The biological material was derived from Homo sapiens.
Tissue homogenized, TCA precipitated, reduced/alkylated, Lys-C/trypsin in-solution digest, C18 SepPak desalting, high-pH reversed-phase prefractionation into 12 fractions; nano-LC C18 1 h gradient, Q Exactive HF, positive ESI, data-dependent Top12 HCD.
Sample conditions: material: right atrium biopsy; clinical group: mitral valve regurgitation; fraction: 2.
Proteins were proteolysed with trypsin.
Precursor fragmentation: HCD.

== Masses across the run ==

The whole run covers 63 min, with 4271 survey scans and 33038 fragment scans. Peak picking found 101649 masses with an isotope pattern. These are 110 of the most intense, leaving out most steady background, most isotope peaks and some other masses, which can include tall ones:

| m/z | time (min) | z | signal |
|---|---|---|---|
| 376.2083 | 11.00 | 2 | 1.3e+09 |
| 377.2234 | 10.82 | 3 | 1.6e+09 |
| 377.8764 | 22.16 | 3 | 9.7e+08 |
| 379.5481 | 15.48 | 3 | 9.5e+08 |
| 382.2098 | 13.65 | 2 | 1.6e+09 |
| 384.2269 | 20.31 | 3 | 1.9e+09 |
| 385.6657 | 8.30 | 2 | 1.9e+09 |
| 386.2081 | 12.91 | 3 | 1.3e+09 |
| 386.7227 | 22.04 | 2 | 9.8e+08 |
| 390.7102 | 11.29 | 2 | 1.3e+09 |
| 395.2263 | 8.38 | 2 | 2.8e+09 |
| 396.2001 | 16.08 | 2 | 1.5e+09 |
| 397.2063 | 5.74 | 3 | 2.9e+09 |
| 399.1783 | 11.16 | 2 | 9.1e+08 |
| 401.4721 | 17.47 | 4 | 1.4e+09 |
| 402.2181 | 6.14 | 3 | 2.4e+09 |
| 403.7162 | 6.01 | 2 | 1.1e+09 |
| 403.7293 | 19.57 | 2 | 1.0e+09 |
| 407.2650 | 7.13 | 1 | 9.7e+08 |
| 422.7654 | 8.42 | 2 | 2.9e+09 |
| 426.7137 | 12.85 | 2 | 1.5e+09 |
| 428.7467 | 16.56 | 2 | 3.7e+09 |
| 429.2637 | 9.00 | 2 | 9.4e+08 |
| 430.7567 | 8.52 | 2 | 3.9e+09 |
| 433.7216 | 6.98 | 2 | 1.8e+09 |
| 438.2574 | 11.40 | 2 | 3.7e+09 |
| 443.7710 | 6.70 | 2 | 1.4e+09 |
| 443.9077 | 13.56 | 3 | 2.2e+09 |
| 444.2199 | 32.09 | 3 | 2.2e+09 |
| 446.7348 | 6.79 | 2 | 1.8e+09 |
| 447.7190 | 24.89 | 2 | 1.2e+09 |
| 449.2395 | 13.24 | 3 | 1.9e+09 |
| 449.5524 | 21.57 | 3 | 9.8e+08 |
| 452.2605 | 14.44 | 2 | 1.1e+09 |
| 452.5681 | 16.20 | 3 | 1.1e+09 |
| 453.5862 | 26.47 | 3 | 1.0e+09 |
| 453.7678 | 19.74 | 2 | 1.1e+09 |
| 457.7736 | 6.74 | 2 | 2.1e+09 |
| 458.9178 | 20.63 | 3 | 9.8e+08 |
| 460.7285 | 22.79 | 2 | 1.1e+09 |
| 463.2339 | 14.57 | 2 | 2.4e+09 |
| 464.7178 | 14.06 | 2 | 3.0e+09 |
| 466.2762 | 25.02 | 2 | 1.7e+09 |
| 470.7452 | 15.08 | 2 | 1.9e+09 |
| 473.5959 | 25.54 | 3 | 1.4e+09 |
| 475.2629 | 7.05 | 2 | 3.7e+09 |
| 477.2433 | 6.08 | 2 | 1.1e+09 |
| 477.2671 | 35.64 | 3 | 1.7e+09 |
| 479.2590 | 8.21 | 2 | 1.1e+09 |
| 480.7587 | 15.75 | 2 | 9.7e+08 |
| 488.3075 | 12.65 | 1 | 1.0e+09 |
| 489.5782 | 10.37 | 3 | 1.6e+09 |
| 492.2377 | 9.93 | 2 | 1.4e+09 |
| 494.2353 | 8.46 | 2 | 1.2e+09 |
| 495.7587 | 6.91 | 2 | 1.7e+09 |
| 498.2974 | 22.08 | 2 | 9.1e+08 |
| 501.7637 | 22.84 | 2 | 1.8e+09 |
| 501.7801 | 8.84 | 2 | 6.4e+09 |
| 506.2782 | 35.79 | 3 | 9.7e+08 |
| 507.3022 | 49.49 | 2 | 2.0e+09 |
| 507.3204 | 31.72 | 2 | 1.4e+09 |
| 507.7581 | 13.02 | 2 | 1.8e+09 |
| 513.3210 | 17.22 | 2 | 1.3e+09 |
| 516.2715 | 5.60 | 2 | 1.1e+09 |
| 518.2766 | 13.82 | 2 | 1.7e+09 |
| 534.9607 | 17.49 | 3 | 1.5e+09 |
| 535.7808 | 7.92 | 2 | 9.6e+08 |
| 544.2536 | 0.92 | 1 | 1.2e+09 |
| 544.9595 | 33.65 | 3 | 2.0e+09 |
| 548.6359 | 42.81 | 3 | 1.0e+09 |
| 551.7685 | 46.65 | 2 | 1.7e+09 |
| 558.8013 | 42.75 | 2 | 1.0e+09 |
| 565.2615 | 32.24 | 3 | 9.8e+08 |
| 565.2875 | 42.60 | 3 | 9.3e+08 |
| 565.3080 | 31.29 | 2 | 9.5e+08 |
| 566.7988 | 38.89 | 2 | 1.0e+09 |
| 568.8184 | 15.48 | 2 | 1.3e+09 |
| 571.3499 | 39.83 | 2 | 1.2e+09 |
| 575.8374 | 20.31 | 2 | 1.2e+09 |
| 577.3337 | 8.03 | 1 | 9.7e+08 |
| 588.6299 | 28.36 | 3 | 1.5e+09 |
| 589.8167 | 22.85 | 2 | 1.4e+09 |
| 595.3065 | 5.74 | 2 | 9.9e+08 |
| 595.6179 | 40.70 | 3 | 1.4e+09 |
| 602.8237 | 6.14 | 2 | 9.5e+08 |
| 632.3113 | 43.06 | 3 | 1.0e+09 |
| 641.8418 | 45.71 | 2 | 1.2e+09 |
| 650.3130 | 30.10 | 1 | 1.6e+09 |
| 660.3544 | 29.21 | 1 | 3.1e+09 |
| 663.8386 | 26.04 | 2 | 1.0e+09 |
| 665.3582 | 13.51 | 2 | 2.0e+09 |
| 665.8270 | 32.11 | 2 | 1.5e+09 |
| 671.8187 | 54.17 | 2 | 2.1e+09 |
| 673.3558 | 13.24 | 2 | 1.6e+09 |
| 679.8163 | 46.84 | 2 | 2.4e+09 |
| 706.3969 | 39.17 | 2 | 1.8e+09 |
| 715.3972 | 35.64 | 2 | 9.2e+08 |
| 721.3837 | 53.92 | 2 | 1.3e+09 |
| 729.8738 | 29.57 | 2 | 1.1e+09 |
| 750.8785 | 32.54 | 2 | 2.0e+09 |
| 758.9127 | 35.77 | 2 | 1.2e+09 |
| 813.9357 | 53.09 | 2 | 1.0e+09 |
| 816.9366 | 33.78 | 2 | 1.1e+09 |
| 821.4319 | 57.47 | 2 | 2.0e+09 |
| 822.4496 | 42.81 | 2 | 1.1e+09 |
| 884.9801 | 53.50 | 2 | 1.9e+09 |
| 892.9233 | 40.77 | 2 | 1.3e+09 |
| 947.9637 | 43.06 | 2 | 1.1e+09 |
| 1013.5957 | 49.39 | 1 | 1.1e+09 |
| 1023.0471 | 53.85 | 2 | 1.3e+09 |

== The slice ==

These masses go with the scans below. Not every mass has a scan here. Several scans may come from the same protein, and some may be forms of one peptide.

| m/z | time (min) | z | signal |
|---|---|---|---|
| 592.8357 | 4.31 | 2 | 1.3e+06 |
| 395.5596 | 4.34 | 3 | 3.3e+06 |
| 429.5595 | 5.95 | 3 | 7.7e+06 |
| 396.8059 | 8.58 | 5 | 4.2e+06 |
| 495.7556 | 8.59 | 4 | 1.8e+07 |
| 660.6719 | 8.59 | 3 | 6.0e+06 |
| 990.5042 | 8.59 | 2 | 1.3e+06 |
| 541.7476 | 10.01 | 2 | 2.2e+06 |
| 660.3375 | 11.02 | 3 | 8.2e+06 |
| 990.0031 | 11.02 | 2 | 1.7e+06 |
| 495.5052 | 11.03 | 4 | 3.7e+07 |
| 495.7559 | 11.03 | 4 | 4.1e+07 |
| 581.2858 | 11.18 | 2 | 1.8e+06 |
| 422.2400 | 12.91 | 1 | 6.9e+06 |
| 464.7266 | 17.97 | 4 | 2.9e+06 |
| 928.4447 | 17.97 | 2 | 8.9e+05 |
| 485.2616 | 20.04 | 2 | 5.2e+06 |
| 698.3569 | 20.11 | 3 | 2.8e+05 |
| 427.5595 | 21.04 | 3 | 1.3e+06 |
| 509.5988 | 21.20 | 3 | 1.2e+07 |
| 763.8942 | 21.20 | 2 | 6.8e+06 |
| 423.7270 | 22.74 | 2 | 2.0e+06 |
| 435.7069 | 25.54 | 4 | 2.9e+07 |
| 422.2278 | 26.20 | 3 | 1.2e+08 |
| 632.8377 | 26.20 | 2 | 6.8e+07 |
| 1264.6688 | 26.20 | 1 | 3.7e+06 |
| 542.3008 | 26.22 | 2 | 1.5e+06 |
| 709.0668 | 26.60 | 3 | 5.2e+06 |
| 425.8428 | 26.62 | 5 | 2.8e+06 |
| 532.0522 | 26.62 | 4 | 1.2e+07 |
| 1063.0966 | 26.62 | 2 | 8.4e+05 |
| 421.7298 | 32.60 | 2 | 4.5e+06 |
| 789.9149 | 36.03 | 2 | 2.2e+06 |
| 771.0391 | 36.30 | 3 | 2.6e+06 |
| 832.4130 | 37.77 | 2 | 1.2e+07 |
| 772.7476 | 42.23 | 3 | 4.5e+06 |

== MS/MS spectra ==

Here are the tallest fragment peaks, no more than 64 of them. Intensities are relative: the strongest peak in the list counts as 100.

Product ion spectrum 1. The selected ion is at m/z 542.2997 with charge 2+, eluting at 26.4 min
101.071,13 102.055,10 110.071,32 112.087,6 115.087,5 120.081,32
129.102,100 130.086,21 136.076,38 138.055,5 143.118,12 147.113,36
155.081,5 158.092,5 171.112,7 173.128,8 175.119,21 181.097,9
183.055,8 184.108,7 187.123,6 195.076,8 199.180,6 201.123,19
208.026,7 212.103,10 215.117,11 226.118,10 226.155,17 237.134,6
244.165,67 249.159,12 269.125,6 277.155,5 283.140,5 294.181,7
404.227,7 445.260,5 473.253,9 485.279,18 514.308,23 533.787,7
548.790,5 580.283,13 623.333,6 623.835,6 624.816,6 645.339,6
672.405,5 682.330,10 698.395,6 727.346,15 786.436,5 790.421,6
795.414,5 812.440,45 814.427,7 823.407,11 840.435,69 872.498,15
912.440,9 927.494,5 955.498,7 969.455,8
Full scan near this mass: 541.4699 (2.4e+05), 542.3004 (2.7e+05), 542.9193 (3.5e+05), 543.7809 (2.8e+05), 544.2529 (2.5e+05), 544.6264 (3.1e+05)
Annotated peaks: 129.102 [y1-H2O+], 840.435 [b7+], 244.165 [y2+], 812.440 [a7+], 147.113 [y1+], 120.081 [imm(F)], 130.086 [y1-NH3+], 485.279 [y8++], 226.155 [y2-H2O+], 872.498 [y7+], 727.346 [b6+], 580.283 [b5+], 823.407 [b7-NH3+], 212.103 [b2+], 195.076 [b2-NH3+], 184.108 [a2+], 533.787 [prec-NH3++], 112.087 [imm(R-NH3)]
First choice: NPPRDFLPK - secure, 99%

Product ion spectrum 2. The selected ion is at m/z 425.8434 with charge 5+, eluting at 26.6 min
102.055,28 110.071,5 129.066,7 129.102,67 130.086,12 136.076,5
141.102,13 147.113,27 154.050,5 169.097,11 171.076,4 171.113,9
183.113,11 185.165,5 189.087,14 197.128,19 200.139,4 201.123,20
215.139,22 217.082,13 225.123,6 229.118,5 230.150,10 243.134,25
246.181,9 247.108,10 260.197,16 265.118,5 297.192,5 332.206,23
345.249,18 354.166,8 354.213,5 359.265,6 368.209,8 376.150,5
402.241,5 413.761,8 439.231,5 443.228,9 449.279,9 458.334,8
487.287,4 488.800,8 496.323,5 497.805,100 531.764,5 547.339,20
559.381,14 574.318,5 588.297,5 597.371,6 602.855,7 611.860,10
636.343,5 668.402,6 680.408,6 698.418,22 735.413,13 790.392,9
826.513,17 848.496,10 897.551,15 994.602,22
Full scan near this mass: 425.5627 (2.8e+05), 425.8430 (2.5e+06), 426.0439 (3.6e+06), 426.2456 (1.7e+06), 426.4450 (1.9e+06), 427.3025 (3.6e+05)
Annotated peaks: 497.805 [y9++], 129.102 [y1-H2O+], 102.055 [imm(E)], 147.113 [y1+], 243.134 [EI internal], 332.206 [y9+++], 994.602 [y9+], 215.139 [EI-CO internal], 698.418 [y6+], 201.123 [EV-CO internal], 547.339 [y10++], 197.128 [VP internal], 826.513 [y7+], 260.197 [y2+], 897.551 [y8+], 189.087 [SE-CO internal], 141.102 [PA-CO internal], 217.082 [SE internal], 130.086 [y1-NH3+], 169.097 [PA internal], 611.860 [y11++], 230.150 [b2+], 449.279 [y8++], 171.113 [LG internal], 790.392 [b8+], 488.800 [y9-H2O++], 413.761 [y7++], 602.855 [y11-H2O++], 668.402 [y12++], 359.265 [y3+], 597.371 [y5+], 225.123 [EI-H2O internal], 680.408 [y6-H2O+], 496.323 [y4+], 439.231 [TTHV internal], 229.118 [EV internal], 297.192 [PAK internal], 636.343 [PAKTTH internal], 110.071 [imm(H)], 574.318 [b6+], 200.139 [AK internal], 487.287 [b5+]
First choice: TKLGSSSEIEVPAKTTHVLK - secure, 99%

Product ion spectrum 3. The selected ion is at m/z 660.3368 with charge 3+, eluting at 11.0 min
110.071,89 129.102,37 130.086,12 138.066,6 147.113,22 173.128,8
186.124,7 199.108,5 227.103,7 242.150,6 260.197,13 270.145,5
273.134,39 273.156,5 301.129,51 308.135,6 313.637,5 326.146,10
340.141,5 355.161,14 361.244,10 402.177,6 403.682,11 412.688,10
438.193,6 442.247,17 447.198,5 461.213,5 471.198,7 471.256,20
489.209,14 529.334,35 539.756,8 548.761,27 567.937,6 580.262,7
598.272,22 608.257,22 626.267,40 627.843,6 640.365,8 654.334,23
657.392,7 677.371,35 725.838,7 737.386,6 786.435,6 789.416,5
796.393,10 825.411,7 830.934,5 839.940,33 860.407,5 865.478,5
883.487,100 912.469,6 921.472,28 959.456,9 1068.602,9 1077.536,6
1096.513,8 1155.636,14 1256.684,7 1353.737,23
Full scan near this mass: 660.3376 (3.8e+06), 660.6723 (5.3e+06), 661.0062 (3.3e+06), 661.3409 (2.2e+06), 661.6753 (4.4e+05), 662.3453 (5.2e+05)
Annotated peaks: 883.487 [y8+], 110.071 [imm(H)], 301.129 [b2+], 626.267 [b5+], 273.134 [a2+], 129.102 [y1-H2O+], 529.334 [y5+], 677.371 [y13++], 839.940 [y16++], 921.472 [y17++], 548.761 [b10++], 654.334 [prec-H2O+++], 1353.737 [y13+], 147.113 [y1+], 598.272 [a5+], 608.257 [b5-H2O+], 471.256 [PTSGK internal], 442.247 [y8++], 355.161 [PEQ internal], 489.209 [b4+], 1155.636 [y11+], 260.197 [y2+], 130.086 [y1-NH3+], 403.682 [b7-H2O++], 412.688 [b7++], 326.146 [TSH internal], 361.244 [y3+], 1068.602 [y10+], 1096.513 [b10+], 640.365 [y6-NH3+], 539.756 [b10-H2O++], 186.124 [GK internal], 725.838 [b13++], 227.103 [PE internal], 657.392 [y6+], 471.198 [b4-H2O+], 1256.684 [y12+], 737.386 [y14-NH3++], 786.435 [y7+], 912.469 [y17-H2O++], 402.177 [b3+], 308.135 [TSH-H2O internal], 313.637 [b5++], 860.407 [b16++], 865.478 [y8-H2O+], 199.108 [PT internal], 273.156 [SGK internal], 461.213 [a4+], 789.416 [y15++], 270.145 [PAT internal], 830.934 [y16-H2O++], 447.198 [b8-H2O++]
First choice: HYTSHPTSGKPEQPATLK - secure, 99%

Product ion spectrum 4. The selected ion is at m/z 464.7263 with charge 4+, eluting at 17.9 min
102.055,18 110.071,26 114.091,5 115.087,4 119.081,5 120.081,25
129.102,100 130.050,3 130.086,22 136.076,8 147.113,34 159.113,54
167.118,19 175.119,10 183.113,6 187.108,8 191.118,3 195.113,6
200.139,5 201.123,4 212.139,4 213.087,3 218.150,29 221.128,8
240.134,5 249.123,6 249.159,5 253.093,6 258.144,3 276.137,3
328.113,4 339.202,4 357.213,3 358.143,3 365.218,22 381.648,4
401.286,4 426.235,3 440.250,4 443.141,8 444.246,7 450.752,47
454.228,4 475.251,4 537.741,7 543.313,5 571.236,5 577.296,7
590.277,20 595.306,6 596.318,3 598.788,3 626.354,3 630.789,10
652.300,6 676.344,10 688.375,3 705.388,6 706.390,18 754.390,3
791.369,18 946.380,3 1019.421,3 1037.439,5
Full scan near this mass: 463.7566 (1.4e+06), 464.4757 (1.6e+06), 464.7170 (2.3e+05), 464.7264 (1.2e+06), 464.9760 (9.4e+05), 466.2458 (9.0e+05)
Annotated peaks: 129.102 [y1-H2O+], 159.113 [a2+], 147.113 [y1+], 218.150 [y2+], 120.081 [imm(F)], 130.086 [y1-NH3+], 365.218 [y3+], 102.055 [imm(E)], 630.789 [b11++], 187.108 [b2+], 443.141 [PDDD internal], 444.246 [b4+], 577.296 [y5-H2O+], 183.113 [y3++], 595.306 [y5+], 1037.439 [y9+], 543.313 [b5+], 200.139 [y2-H2O+], 328.113 [PDD internal], 339.202 [VKE-H2O internal], 201.123 [y2-NH3+], 426.235 [b4-H2O+], 357.213 [VKE internal], 626.354 [b6-CH4SO+]
First choice: SVKEVM(+15.99)KPDDDETFAK via the M+1 peak - secure, 99%

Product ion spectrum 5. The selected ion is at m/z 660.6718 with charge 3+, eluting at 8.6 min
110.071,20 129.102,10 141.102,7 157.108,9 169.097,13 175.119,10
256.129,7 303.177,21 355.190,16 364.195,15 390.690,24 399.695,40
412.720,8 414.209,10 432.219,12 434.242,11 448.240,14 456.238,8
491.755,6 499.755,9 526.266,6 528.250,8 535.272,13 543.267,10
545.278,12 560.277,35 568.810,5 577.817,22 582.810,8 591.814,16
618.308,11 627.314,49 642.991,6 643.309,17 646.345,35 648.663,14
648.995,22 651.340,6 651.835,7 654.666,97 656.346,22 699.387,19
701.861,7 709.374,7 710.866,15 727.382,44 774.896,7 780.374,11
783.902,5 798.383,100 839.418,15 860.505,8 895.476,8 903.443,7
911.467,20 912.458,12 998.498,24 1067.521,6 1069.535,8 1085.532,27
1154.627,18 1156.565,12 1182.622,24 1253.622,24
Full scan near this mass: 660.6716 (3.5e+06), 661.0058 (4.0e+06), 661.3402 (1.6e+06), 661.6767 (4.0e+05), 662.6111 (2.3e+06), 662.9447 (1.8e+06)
Annotated peaks: 798.383 [y7+], 654.666 [prec-H2O+++], 627.314 [y12++], 727.382 [b7+], 399.695 [y7++], 560.277 [y5+], 1085.532 [y10+], 1182.622 [b12+], 998.498 [y9+], 1253.622 [y12+], 390.690 [y7-H2O++], 656.346 [b6+], 303.177 [y3+], 911.467 [y8+], 110.071 [imm(H)], 699.387 [a7+], 1154.627 [a12+], 643.309 [y6-H2O+], 355.190 [b7-H2O++], 591.814 [b12++], 710.866 [b14++], 839.418 [b16++], 364.195 [b7++], 448.240 [b9++], 169.097 [AP internal], 535.272 [b11++], 912.458 [y18++], 1156.565 [y11+], 432.219 [y4+], 780.374 [y7-H2O+], 618.308 [y12-H2O++], 543.267 [y10++], 175.119 [y1+], 414.209 [b3+], 499.755 [y9++], 157.108 [y1-H2O+], 895.476 [b9+], 412.720 [b8++], 528.250 [b5+], 456.238 [y8++], 582.810 [b12-H2O++], 1069.535 [b11+], 701.861 [b14-H2O++], 774.896 [b15++], 709.374 [b7-H2O+], 903.443 [b18++], 141.102 [AP-CO internal], 651.835 [b13-NH3++], 256.129 [PAS internal], 491.755 [b10++], 526.266 [b11-H2O++], 651.340 [b13-H2O++], 1067.521 [y10-H2O+], 783.902 [y16++]
First choice: RQEGGKAPASSLHTQEAGR - secure, 99%

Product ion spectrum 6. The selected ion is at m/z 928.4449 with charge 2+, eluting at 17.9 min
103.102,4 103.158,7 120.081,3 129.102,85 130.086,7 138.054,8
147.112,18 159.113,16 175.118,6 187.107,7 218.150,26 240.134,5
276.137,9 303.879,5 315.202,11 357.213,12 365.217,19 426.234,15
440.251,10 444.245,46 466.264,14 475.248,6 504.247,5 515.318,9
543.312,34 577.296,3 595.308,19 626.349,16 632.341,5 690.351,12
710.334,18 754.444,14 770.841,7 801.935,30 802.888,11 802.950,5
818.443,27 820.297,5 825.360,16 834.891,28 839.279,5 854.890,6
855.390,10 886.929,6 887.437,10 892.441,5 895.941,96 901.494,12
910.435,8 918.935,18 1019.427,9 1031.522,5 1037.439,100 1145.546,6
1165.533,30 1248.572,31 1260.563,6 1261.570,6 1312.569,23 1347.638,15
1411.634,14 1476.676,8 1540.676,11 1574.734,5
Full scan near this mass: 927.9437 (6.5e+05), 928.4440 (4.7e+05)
Annotated peaks: 1037.439 [y9+], 895.941 [prec-CH4SO++], 129.102 [y1-H2O+], 444.245 [b4+], 543.312 [b5+], 1248.572 [y11-CH4SO+], 1165.533 [y10+], 834.891 [y14++], 818.443 [b7+], 218.150 [y2+], 1312.569 [y11+], 595.308 [y5+], 365.217 [y3+], 710.334 [y6+], 147.112 [y1+], 918.935 [prec-H2O++], 159.113 [a2+], 626.349 [b6-CH4SO+], 825.360 [y7+], 1347.638 [y12-CH4SO+], 426.234 [b4-H2O+], 754.444 [b7-CH4SO+], 1411.634 [y12+], 466.264 [y4+], 690.351 [b6+], 357.213 [VKE internal], 802.888 [y14-CH4SO++], 315.202 [b3+], 1540.676 [y13+], 855.390 [b15++ isotope], 515.318 [a5+], 1019.427 [y9-H2O+], 276.137 [M(+15.99)K internal], 1476.676 [y13-CH4SO+], 187.107 [b2+], 770.841 [y13++], 130.086 [y1-NH3+], 1261.570 [b11+ isotope], 1260.563 [b11+], 1145.546 [b10+], 854.890 [b15++], 504.247 [KEVM(+15.99) internal], 577.296 [y5-H2O+], 120.081 [imm(F)]
First choice: SVKEVM(+15.99)KPDDDETFAK via the M+1 peak - secure, 99%

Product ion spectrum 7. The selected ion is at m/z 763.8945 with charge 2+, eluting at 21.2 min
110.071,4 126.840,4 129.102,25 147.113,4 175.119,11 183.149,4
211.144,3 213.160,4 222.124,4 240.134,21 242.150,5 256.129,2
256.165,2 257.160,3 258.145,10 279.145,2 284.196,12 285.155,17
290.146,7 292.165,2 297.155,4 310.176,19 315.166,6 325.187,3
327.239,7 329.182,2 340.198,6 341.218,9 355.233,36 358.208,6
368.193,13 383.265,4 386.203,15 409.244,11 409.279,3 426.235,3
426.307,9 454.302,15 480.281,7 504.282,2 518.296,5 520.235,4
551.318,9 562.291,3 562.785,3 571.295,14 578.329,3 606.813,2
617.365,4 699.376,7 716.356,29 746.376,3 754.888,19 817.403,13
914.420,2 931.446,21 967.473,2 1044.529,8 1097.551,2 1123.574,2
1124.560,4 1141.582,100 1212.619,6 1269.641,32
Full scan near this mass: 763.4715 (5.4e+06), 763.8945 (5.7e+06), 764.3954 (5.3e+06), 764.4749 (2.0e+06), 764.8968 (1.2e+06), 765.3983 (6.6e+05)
Annotated peaks: 1141.582 [y10+], 1269.641 [y12+], 716.356 [y6+], 240.134 [b2-H2O+], 931.446 [y8+], 754.888 [prec-H2O++], 386.203 [b4+], 571.295 [y10++], 368.193 [b4-H2O+], 817.403 [y7+], 175.119 [y1+], 258.145 [b2+], 1044.529 [y9+], 699.376 [y13++], 290.146 [y2+], 358.208 [a4+], 315.166 [b3+], 1212.619 [y11+], 183.149 [PL-CO internal], 520.235 [y4+], 1124.560 [y10-NH3+], 297.155 [b3-H2O+], 325.187 [PLN internal], 257.160 [KGA internal], 211.144 [PL internal], 578.329 [b6-H2O+], 562.291 [y10-H2O++], 562.785 [y10-NH3++], 426.235 [PLNT internal], 1123.574 [y10-H2O+], 504.282 [b10++], 329.182 [LNT internal], 914.420 [y8-NH3+], 606.813 [y11++]
First choice: EKGAPLNTPVTEDR - secure, 99%

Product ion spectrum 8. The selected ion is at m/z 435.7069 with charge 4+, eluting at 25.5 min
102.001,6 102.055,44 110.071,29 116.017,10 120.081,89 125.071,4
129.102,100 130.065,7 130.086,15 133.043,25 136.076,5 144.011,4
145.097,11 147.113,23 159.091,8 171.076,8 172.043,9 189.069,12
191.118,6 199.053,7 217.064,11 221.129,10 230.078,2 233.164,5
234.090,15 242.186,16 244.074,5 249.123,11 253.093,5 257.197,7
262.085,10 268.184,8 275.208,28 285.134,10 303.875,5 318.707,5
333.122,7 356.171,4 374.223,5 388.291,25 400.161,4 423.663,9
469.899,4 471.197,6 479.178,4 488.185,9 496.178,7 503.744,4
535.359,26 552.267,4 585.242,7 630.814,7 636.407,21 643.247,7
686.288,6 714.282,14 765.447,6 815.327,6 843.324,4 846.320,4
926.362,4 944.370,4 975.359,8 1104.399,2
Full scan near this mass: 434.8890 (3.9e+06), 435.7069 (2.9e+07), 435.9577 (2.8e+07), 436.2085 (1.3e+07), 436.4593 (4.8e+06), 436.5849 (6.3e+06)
Annotated peaks: none made
First choice: unknown

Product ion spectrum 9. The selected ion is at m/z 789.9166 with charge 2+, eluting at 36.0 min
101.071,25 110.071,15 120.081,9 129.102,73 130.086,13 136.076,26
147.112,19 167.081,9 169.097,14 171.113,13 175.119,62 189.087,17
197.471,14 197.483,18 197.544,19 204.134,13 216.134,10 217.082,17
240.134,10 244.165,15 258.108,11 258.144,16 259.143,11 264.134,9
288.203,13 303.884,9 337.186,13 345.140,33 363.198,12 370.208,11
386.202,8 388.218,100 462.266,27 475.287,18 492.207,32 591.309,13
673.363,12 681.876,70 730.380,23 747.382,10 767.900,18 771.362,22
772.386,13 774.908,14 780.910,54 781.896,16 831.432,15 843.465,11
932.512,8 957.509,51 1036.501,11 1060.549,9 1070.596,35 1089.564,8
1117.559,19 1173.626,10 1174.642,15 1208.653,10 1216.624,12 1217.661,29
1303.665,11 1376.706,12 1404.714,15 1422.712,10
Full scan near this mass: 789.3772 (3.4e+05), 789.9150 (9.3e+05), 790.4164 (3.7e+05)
Annotated peaks: 681.876 [y11++], 175.119 [y1+], 780.910 [prec-H2O++], 957.509 [y8-NH3+], 1070.596 [y9-NH3+], 345.140 [b3+], 492.207 [b4+], 1217.661 [y10-NH3+], 462.266 [y4+], 101.071 [imm(Q)], 730.380 [y6-NH3+], 1117.559 [b9+], 217.082 [b2+], 189.087 [a2+], 1404.714 [b12+], 591.309 [y5+], 673.363 [y11-NH3++], 1376.706 [a12+], 1216.624 [b10+], 363.198 [y3+], 843.465 [y7-NH3+], 259.143 [y2-NH3+], 258.108 [EQ internal], 1303.665 [b11+], 120.081 [imm(F)], 1089.564 [a9+]
First choice: SEQFINLREVSTR - secure, 99%

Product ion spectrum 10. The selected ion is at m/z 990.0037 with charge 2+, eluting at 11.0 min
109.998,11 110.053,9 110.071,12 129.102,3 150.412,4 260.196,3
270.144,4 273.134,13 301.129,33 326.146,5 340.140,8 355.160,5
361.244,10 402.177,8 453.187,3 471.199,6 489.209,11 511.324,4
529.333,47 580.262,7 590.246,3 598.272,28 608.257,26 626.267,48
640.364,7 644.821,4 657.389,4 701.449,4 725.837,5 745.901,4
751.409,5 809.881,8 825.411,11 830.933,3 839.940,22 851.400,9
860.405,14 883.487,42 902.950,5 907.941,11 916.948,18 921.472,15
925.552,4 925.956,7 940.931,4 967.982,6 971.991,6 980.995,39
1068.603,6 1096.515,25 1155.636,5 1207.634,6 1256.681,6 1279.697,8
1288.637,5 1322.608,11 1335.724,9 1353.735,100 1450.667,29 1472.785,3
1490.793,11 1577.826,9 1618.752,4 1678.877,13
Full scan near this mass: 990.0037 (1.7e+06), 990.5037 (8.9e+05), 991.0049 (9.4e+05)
The same neutral mass as scan 3, at another charge and at about the same time. Recurring here: scan 3's y6+, y8+, y10+, y11+, y12+, y13+, y16++ and y17++.
Annotated peaks: 1353.735 [y13+], 626.267 [b5+], 529.333 [y5+], 883.487 [y8+], 980.995 [prec-H2O++], 301.129 [b2+], 1450.667 [b13+], 598.272 [a5+], 608.257 [b5-H2O+], 1096.515 [b10+], 839.940 [y16++], 916.948 [b17++], 921.472 [y17++], 860.405 [b16++], 1678.877 [y16+], 273.134 [a2+], 110.071 [imm(H)], 489.209 [b4+], 1322.608 [b12+], 1490.793 [y14+], 907.941 [b17-H2O++], 361.244 [y3+], 1577.826 [y15+], 1335.724 [y13-H2O+], 851.400 [b16-H2O++], 402.177 [b3+], 809.881 [b15++], 640.364 [y6-NH3+], 1256.681 [y12+], 471.199 [b4-H2O+], 1068.603 [y10+], 1155.636 [y11+], 326.146 [TSH internal], 355.160 [PEQ internal], 725.837 [b13++], 745.901 [y14++], 1618.752 [b15+], 657.389 [y6+], 270.144 [PAT internal], 511.324 [y5-H2O+], 129.102 [y1-H2O+], 1472.785 [y14-H2O+], 260.196 [y2+], 830.933 [y16-H2O++]
First choice: HYTSHPTSGKPEQPATLK - secure, 99%

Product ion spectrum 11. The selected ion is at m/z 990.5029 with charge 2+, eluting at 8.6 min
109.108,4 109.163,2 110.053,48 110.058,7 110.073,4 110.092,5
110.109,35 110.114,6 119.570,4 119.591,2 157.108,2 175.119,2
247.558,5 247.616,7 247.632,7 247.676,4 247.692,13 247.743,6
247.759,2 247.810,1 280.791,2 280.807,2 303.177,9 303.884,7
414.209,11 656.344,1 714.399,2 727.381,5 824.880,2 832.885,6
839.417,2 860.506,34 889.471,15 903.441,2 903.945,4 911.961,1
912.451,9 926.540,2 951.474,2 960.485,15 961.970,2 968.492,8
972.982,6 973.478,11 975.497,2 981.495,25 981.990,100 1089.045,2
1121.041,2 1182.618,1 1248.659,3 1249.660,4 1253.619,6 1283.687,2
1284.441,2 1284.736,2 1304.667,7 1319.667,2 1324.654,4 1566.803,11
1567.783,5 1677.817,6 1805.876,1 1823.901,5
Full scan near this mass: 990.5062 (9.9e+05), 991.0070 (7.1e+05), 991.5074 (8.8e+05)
Same neutral mass as scan 5, at another charge and at about the same time. The peaks in common include scan 5's b7+, b12+, b16++, b18++, y1+, y3+, y12+ and y18++.
Annotated peaks: 981.990 [prec-NH3++], 981.495 [prec-H2O++], 414.209 [b3+], 1566.803 [y16+], 303.177 [y3+], 912.451 [y18++], 1253.619 [y12+], 1677.817 [b16+], 727.381 [b7+], 1823.901 [y18+], 110.073 [imm(H)], 903.945 [y18-NH3++], 1324.654 [y13+], 839.417 [b16++], 175.119 [y1+], 903.441 [b18++], 157.108 [y1-H2O+], 1319.667 [b13+], 1182.618 [b12+], 656.344 [b6+], 1805.876 [b18+]
First choice: RQEGGKAPASSLHTQEAGR - probable, 90%

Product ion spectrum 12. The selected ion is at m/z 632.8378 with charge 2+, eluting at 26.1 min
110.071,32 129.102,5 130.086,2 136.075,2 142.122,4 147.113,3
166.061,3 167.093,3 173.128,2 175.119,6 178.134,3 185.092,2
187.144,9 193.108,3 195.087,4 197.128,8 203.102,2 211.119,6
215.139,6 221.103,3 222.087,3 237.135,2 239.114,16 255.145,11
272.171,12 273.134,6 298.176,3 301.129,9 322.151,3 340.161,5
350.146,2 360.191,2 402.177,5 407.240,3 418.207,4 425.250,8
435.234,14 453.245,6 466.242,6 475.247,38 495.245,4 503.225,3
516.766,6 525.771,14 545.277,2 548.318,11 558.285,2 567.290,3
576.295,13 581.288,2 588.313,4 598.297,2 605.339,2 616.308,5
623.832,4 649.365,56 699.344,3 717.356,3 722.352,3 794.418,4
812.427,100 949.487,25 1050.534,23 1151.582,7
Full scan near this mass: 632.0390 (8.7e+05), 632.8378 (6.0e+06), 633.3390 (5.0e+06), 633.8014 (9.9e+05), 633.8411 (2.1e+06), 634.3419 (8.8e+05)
Annotated peaks: 812.427 [y6+], 649.365 [y5+], 475.247 [y7++], 110.071 [imm(H)], 949.487 [y7+], 1050.534 [y8+], 239.114 [TH internal], 435.234 [y3+], 525.771 [y8++], 576.295 [y9++], 272.171 [y2+], 548.318 [y4+], 255.145 [y2-NH3+], 187.144 [a2+], 301.129 [HY internal], 425.250 [a4+], 197.128 [b2-H2O+], 1151.582 [y9+], 516.766 [y8-H2O++], 453.245 [b4+], 466.242 [y7-H2O++], 215.139 [b2+], 175.119 [y1+], 273.134 [HY-CO internal], 211.119 [TH-CO internal], 402.177 [THY internal], 340.161 [TTH internal], 616.308 [b5+], 794.418 [y6-H2O+], 588.313 [a5+], 418.207 [y3-NH3+], 623.832 [prec-H2O++], 298.176 [b3-H2O+], 503.225 [TTHY internal], 717.356 [b6+], 699.344 [b6-H2O+], 221.103 [TH-H2O internal], 322.151 [TTH-H2O internal], 567.290 [y9-H2O++], 598.297 [b5-H2O+], 136.075 [imm(Y)], 203.102 [TT internal], 185.092 [TT-H2O internal]
First choice: ITTHYTIYPR - secure, 99%

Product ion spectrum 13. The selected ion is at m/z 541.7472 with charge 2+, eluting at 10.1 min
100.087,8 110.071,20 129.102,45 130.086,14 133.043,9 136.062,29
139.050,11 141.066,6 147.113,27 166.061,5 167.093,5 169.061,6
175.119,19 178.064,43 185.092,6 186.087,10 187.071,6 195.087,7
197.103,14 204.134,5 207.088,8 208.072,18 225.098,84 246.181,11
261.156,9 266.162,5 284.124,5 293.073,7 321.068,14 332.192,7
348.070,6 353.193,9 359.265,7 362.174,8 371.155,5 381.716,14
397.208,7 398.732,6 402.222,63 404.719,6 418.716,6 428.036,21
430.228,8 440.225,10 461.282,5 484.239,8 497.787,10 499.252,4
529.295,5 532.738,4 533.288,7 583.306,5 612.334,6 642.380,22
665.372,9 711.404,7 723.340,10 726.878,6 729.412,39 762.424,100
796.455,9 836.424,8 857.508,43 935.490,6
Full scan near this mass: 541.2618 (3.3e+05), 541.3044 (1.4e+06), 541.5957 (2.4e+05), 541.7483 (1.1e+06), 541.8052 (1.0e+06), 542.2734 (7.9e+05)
Annotated peaks: 762.424 [y7+], 175.119 [y1+], 321.068 [b2+], 381.716 [y7++], 665.372 [y6+], 133.043 [a1+], 293.073 [a2+], 461.282 [y4+], 532.738 [prec-H2O++]
First choice: C(+57.02)C(+57.02)PGFTGKR - probable, 95%

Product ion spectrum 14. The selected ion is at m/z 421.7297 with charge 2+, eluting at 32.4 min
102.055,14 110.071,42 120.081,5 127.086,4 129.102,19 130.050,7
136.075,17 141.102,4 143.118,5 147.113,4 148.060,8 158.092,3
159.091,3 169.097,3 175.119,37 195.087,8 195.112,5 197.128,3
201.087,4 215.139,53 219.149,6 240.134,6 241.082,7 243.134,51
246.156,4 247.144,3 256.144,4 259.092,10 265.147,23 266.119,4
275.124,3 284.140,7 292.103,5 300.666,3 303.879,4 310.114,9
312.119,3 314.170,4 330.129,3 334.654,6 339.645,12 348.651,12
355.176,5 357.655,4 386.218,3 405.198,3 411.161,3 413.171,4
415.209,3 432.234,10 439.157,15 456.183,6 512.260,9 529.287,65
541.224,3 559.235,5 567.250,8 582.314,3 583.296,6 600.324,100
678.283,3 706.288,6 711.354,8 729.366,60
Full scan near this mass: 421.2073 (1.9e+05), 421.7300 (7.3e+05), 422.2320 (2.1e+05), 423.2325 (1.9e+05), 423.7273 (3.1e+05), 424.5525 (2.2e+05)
Annotated peaks: 600.324 [y5+], 529.287 [y4+], 729.366 [y6+], 215.139 [a2+], 243.134 [b2+], 175.119 [y1+], 265.147 [y4++], 102.055 [imm(E)], 432.234 [y3+], 512.260 [y4-NH3+], 711.354 [y6-H2O+], 284.140 [PW internal], 583.296 [y5-NH3+], 355.176 [APW internal], 246.156 [y2+], 141.102 [AP-CO internal], 256.144 [PW-CO internal], 314.170 [b3+], 201.087 [EA internal], 158.092 [y1-NH3+], 159.091 [imm(W)], 300.666 [y5++], 169.097 [AP internal], 415.209 [y3-NH3+]
First choice: IEAPWAR - secure, 99%

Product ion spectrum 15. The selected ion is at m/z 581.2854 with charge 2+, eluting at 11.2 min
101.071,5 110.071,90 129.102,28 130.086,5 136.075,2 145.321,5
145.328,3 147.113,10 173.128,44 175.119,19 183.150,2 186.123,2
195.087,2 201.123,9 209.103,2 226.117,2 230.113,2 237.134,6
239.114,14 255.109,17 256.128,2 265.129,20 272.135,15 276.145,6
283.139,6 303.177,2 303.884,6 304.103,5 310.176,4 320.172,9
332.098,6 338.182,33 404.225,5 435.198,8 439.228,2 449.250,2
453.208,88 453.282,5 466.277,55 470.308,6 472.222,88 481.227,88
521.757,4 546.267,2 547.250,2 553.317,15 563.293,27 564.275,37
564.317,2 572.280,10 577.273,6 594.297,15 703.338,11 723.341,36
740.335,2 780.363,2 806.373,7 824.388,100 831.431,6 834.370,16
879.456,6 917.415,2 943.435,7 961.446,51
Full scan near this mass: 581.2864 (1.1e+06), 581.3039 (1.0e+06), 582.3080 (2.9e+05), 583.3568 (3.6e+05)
Annotated peaks: 824.388 [y6+], 110.071 [imm(H)], 481.227 [y7++], 472.222 [y7-H2O++], 961.446 [y7+], 173.128 [a2+], 723.341 [y5+], 338.182 [b3+], 175.119 [y1+], 594.297 [y4+], 239.114 [HT internal], 572.280 [prec-H2O++], 320.172 [b3-H2O+], 201.123 [b2+], 943.435 [y7-H2O+], 806.373 [y6-H2O+], 577.273 [y4-NH3+], 237.134 [VH internal], 101.071 [imm(Q)], 404.225 [y3+], 521.757 [y8-H2O++], 303.177 [y2+], 439.228 [b4+], 740.335 [b6-H2O+], 230.113 [TQ internal]
First choice: TVHTEW(+3.99)TQR - probable, 90%

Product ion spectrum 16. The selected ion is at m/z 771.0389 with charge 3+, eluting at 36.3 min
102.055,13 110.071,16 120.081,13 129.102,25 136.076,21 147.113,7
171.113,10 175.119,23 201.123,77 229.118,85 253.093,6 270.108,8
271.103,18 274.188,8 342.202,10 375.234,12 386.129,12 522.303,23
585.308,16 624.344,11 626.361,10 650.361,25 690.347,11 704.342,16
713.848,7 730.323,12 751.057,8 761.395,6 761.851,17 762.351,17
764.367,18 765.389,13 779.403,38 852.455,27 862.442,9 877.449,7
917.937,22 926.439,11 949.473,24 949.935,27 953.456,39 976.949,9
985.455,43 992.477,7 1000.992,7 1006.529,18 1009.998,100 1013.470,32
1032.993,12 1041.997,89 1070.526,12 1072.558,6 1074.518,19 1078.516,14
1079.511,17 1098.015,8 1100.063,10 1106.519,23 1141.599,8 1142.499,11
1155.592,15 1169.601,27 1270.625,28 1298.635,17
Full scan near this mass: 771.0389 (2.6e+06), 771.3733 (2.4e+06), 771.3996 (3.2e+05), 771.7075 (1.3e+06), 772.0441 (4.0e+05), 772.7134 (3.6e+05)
Annotated peaks: 1009.998 [y18-CH4SO++], 1041.997 [y18++], 229.118 [b2+], 201.123 [a2+], 985.455 [y17++], 953.456 [y17-CH4SO++], 779.403 [y6+], 1013.470 [y8+], 852.455 [b8+], 949.935 [y16++], 1169.601 [b11+], 650.361 [y5+], 949.473 [y8-CH4SO+], 175.119 [y1+], 1106.519 [y19++], 522.303 [y4+], 917.937 [y16-CH4SO++], 136.076 [imm(Y)], 1074.518 [y19-CH4SO++], 1006.529 [b10+], 1079.511 [y9-CH4SO+ isotope], 1298.635 [b12+], 1078.516 [y9-CH4SO+], 120.081 [imm(F)], 102.055 [imm(E)], 730.323 [y12++], 375.234 [y3+], 1032.993 [y18-H2O++], 926.439 [y7+], 342.202 [b3+], 626.361 [b6+], 862.442 [y7-CH4SO+], 976.949 [y17-NH3++], 1141.599 [a11+], 274.188 [y2+], 1098.015 [y19-NH3++], 761.395 [y6-H2O+]
First choice: VELAGRPEPGYESM(+15.99)EQFTVR - secure, 99%

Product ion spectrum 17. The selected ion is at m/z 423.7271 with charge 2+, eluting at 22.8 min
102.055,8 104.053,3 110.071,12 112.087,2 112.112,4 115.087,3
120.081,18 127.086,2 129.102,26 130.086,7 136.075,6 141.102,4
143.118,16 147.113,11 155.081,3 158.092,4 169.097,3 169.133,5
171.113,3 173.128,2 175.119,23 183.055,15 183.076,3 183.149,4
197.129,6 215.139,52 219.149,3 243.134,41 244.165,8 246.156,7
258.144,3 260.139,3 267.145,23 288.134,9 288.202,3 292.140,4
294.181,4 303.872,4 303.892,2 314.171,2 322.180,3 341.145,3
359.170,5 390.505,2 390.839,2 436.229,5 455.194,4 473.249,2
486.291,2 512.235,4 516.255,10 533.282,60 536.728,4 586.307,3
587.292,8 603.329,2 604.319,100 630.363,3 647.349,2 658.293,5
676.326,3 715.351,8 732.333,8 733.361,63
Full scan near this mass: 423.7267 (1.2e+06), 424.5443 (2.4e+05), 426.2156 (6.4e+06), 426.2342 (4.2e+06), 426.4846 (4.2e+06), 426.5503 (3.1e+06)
Against scan 14, this peptide measures about 3.99 Da heavier. The peaks in common include that scan's b2+, b3+, y1+ and y2+. Moved by the same mass, divided by the ion's charge: that scan's y3+ to 436.229, y4+ to 533.282, y4++ to 267.145, y5+ to 604.319, y6+ to 733.361.
Annotated peaks: 604.319 [y5+], 733.361 [y6+], 533.282 [y4+], 215.139 [a2+], 243.134 [b2+], 267.145 [y4++], 175.119 [y1+], 516.255 [y4-NH3+], 288.134 [PW(+3.99) internal], 715.351 [y6-H2O+], 587.292 [y5-NH3+], 102.055 [imm(E)], 246.156 [y2+], 359.170 [APW(+3.99) internal], 436.229 [y3+], 141.102 [AP-CO internal], 158.092 [y1-NH3+], 260.139 [PW(+3.99)-CO internal], 169.097 [AP internal], 314.171 [b3+], 112.087 [imm(R-NH3)]
First choice: IEAPW(+3.99)AR - probable, 90%

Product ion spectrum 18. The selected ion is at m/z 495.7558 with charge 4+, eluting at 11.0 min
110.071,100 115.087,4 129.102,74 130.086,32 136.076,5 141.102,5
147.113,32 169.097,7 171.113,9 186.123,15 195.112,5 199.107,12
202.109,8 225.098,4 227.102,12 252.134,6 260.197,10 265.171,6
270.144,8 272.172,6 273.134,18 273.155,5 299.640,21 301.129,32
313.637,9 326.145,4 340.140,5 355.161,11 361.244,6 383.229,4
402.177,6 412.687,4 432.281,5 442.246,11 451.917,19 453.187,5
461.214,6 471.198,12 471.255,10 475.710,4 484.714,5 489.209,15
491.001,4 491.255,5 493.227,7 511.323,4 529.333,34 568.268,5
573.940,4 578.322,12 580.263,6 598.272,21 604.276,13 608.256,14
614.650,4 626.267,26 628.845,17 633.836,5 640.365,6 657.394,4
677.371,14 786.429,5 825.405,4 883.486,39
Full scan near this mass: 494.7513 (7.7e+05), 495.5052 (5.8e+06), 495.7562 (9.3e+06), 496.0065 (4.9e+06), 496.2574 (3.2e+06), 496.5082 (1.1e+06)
Annotated peaks: 110.071 [imm(H)], 129.102 [y1-H2O+], 883.486 [y8+], 529.333 [y5+], 130.086 [y1-NH3+], 301.129 [b2+], 147.113 [y1+], 626.267 [b5+], 598.272 [a5+], 451.917 [y13+++], 273.134 [a2+], 628.845 [y12++], 186.123 [GK internal], 489.209 [b4+], 677.371 [y13++], 608.256 [b5-H2O+], 471.198 [b4-H2O+], 199.107 [PT internal], 227.102 [PE internal], 578.322 [y11++], 442.246 [y8++], 355.161 [PEQ internal], 471.255 [PTSGK internal], 260.197 [y2+], 171.113 [PT-CO internal], 313.637 [b5++], 270.144 [PAT internal], 169.097 [PA internal], 361.244 [y3+], 640.365 [y6-NH3+], 461.214 [a4+], 402.177 [b3+], 252.134 [PAT-H2O internal], 265.171 [y5++], 786.429 [y7+], 136.076 [imm(Y)], 273.155 [SGK internal], 491.255 [prec-H2O++++ isotope], 432.281 [y4+], 141.102 [PA-CO internal], 484.714 [b9++], 475.710 [b9-H2O++], 412.687 [b7++], 491.001 [prec-H2O++++], 614.650 [y17+++], 326.145 [TSH internal], 657.394 [y6+], 573.940 [b16+++], 511.323 [y5-H2O+], 383.229 [PATL internal], 225.098 [SH internal]
First choice: HYTSHPTSGKPEQPATLK via the M+1 peak - secure, 99%

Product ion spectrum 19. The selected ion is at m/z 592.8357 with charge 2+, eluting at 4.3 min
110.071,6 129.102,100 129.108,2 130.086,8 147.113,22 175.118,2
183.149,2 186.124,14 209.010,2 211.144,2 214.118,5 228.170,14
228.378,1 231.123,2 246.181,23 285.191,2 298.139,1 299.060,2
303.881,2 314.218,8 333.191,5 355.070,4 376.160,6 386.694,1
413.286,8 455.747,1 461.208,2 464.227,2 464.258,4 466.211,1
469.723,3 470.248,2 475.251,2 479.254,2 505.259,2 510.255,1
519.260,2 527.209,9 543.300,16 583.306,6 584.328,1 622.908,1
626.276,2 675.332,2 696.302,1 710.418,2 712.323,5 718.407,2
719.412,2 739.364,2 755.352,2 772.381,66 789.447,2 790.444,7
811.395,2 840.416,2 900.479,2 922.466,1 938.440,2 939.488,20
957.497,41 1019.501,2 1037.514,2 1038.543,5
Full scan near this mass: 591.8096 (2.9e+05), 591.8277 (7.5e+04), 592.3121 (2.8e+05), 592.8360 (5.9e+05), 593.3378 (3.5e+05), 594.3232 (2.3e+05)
Annotated peaks: 129.102 [y1-H2O+], 772.381 [y7+], 957.497 [y9+], 246.181 [y2+], 147.113 [y1+], 939.488 [b9+], 543.300 [y10++], 186.124 [KG internal], 228.170 [b2+], 527.209 [PAEND internal], 314.218 [KGK internal], 413.286 [b4+], 130.086 [y1-NH3+], 475.251 [y4+], 479.254 [y9++], 626.276 [PAENDV internal], 710.418 [b7+], 470.248 [b9++], 211.144 [b2-NH3+], 900.479 [y8+], 285.191 [b3+], 675.332 [y6+], 755.352 [y7-NH3+], 386.694 [y7++], 922.466 [b9-NH3+], 298.139 [PAE internal]
First choice: VKGKPAENDVK - secure, 99%

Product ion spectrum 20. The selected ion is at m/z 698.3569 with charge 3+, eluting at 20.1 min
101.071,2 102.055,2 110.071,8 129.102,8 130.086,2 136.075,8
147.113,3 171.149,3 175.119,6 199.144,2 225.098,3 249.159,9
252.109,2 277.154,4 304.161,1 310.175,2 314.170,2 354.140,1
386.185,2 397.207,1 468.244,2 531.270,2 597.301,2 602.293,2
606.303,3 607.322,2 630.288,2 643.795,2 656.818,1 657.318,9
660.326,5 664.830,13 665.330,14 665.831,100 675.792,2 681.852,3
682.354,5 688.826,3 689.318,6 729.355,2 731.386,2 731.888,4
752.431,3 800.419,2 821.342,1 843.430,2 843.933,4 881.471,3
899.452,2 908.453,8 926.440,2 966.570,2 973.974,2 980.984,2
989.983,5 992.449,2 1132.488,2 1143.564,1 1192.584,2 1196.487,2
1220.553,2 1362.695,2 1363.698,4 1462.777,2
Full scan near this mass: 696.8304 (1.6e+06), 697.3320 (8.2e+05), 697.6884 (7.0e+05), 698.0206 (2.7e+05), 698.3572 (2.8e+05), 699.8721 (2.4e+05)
Annotated peaks: 249.159 [a2+], 110.071 [imm(H)], 136.075 [imm(Y)], 129.102 [y1-H2O+], 682.354 [y13++ isotope], 843.933 [y16++ isotope], 277.154 [b2+], 731.888 [y14++ isotope], 1363.698 [y13+ isotope], 147.113 [y1+], 752.431 [y7+], 881.471 [y8+], 681.852 [y13++], 731.386 [y14++], 899.452 [b8+], 1192.584 [y11+], 843.430 [y16++], 130.086 [y1-NH3+], 1362.695 [y13+], 310.175 [y2+], 630.288 [b5+], 729.355 [b6+], 468.244 [y4+], 602.293 [a5+], 102.055 [imm(E)], 397.207 [y3+], 354.140 [ESH internal]
First choice: IYESHVGISSHEGKVASYK via the M+2 peak - secure, 99%

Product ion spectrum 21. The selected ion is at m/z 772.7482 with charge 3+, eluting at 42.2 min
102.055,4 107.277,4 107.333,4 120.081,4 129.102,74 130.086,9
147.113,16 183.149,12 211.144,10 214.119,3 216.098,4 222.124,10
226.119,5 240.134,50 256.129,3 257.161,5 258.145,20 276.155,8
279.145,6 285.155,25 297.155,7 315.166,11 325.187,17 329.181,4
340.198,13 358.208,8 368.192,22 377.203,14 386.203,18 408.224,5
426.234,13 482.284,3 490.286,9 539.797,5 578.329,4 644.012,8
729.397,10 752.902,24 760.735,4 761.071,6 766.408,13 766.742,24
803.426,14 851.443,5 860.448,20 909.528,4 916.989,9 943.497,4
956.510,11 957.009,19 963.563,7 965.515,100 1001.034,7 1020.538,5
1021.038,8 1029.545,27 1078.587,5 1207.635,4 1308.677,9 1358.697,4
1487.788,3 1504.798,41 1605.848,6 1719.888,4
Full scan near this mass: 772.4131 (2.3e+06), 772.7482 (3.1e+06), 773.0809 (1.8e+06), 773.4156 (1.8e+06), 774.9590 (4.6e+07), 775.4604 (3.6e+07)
Annotated peaks: 965.515 [y17++], 129.102 [y1-H2O+], 240.134 [b2-H2O+], 1504.798 [y13+], 1029.545 [y19++], 752.902 [y13++], 766.742 [prec-NH3+++], 368.192 [b4-H2O+], 860.448 [y15++], 258.145 [b2+], 957.009 [y17-NH3++], 386.203 [b4+], 325.187 [PLN internal], 147.113 [y1+], 803.426 [y14++], 377.203 [y3+], 766.408 [prec-H2O+++], 426.234 [PLNT internal], 183.149 [PL-CO internal], 956.510 [y17-H2O++], 315.166 [b3+], 211.144 [PL internal], 729.397 [y20+++], 1308.677 [y11+], 130.086 [y1-NH3+], 916.989 [y16++], 490.286 [y4+], 358.208 [a4+], 276.155 [y2+], 1021.038 [y19-NH3++], 1001.034 [y18++], 297.155 [b3-H2O+], 963.563 [y8+], 1605.848 [y14+], 226.119 [GAP internal], 257.161 [KGA internal], 1078.587 [y9+], 539.797 [y9++], 1020.538 [b19++], 851.443 [y15-H2O++], 120.081 [imm(F)], 329.181 [LNT internal], 1719.888 [y15+], 216.098 [NT internal], 578.329 [b6-H2O+], 1207.635 [y10+], 102.055 [a1+], 482.284 [y8++]
First choice: EKGAPLNTPVTEDRFGILTEK via the M+1 peak - secure, 99%

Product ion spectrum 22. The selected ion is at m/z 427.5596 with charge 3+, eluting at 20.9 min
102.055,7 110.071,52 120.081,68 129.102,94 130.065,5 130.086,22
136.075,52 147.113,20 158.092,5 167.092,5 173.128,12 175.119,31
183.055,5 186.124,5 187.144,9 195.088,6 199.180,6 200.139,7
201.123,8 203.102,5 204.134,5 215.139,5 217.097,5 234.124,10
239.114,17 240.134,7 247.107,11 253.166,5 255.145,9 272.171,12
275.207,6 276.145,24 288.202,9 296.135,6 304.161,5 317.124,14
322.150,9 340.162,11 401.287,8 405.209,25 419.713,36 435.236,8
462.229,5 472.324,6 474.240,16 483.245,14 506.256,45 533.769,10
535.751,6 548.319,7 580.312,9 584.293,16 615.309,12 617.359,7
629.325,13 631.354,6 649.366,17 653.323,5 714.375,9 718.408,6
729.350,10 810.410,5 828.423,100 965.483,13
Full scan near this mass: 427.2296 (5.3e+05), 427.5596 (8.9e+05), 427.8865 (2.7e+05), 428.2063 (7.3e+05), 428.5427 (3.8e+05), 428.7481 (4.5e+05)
Annotated peaks: none made
First choice: unidentified

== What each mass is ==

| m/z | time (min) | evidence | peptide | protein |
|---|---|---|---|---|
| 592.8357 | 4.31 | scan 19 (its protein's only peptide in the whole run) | VKGKPAENDVK | UBLCP1 (rests on one peptide) |
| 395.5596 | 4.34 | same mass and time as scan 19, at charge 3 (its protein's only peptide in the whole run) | VKGKPAENDVK | UBLCP1 (rests on one peptide) |
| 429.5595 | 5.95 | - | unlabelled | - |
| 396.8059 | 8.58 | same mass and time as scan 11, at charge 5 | RQEGGKAPASSLHTQEAGR | SVIL |
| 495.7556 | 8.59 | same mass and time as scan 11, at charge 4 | RQEGGKAPASSLHTQEAGR | SVIL |
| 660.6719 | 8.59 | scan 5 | RQEGGKAPASSLHTQEAGR | SVIL |
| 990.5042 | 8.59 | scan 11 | RQEGGKAPASSLHTQEAGR | SVIL |
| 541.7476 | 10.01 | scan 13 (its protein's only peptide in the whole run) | C(+57.02)C(+57.02)PGFTGKR | EMILIN3 (rests on one peptide) |
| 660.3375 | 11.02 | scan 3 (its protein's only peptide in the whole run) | HYTSHPTSGKPEQPATLK | SH3RF2 (rests on one peptide) |
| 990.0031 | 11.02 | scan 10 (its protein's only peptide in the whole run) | HYTSHPTSGKPEQPATLK | SH3RF2 (rests on one peptide) |
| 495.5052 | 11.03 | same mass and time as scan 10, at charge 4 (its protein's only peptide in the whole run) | HYTSHPTSGKPEQPATLK | SH3RF2 (rests on one peptide) |
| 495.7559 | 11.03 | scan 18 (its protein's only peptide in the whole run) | HYTSHPTSGKPEQPATLK via the M+1 peak | SH3RF2 (rests on one peptide) |
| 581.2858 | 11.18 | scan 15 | TVHTEW(+3.99)TQR | APEH |
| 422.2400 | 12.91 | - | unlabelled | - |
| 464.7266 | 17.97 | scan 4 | SVKEVM(+15.99)KPDDDETFAK via the M+1 peak | SVIL |
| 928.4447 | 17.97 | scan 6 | SVKEVM(+15.99)KPDDDETFAK via the M+1 peak | SVIL |
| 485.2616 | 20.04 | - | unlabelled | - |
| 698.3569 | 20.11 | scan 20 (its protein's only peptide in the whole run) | IYESHVGISSHEGKVASYK via the M+2 peak | GBE1 (rests on one peptide) |
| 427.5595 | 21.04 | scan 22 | unlabelled | - |
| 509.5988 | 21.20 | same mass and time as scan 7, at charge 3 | EKGAPLNTPVTEDR | ETFDH |
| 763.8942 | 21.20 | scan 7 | EKGAPLNTPVTEDR | ETFDH |
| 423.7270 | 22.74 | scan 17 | IEAPW(+3.99)AR | MRPL17 |
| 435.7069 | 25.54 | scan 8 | unlabelled | - |
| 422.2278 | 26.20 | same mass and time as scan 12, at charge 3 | ITTHYTIYPR | ETFDH |
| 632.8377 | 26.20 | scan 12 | ITTHYTIYPR | ETFDH |
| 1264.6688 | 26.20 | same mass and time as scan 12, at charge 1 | ITTHYTIYPR | ETFDH |
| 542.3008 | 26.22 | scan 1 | NPPRDFLPK | APOOL |
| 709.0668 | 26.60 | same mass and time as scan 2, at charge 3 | TKLGSSSEIEVPAKTTHVLK | APOOL |
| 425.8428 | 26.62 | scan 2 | TKLGSSSEIEVPAKTTHVLK | APOOL |
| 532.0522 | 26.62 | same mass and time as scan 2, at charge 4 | TKLGSSSEIEVPAKTTHVLK | APOOL |
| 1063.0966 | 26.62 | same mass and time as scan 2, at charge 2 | TKLGSSSEIEVPAKTTHVLK | APOOL |
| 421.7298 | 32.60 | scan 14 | IEAPWAR | MRPL17 |
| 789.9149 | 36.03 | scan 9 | SEQFINLREVSTR | CAPN1 |
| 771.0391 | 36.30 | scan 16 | VELAGRPEPGYESM(+15.99)EQFTVR | TRIM54 |
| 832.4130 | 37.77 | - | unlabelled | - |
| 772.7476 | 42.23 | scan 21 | EKGAPLNTPVTEDRFGILTEK via the M+1 peak | ETFDH |

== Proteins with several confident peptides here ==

- Scans 1 and 2: 2 peptides of MICOS complex subunit MIC27 (APOOL, Q6UXV4). These scans cover residues 106-114 and 199-218 of its 268 residues.
- Scans 4, 5, 6 and 11: 2 peptides of Supervillin (SVIL, O95425). These scans cover residues 1149-1167 and 1295-1310 of its 2214 residues.
- Scans 7, 12 and 21: 3 peptides of Electron transfer flavoprotein-ubiquinone oxidoreductase, mitochondrial (ETFDH, Q16134). These scans cover residues 42-51 and 133-153 of its 617 residues.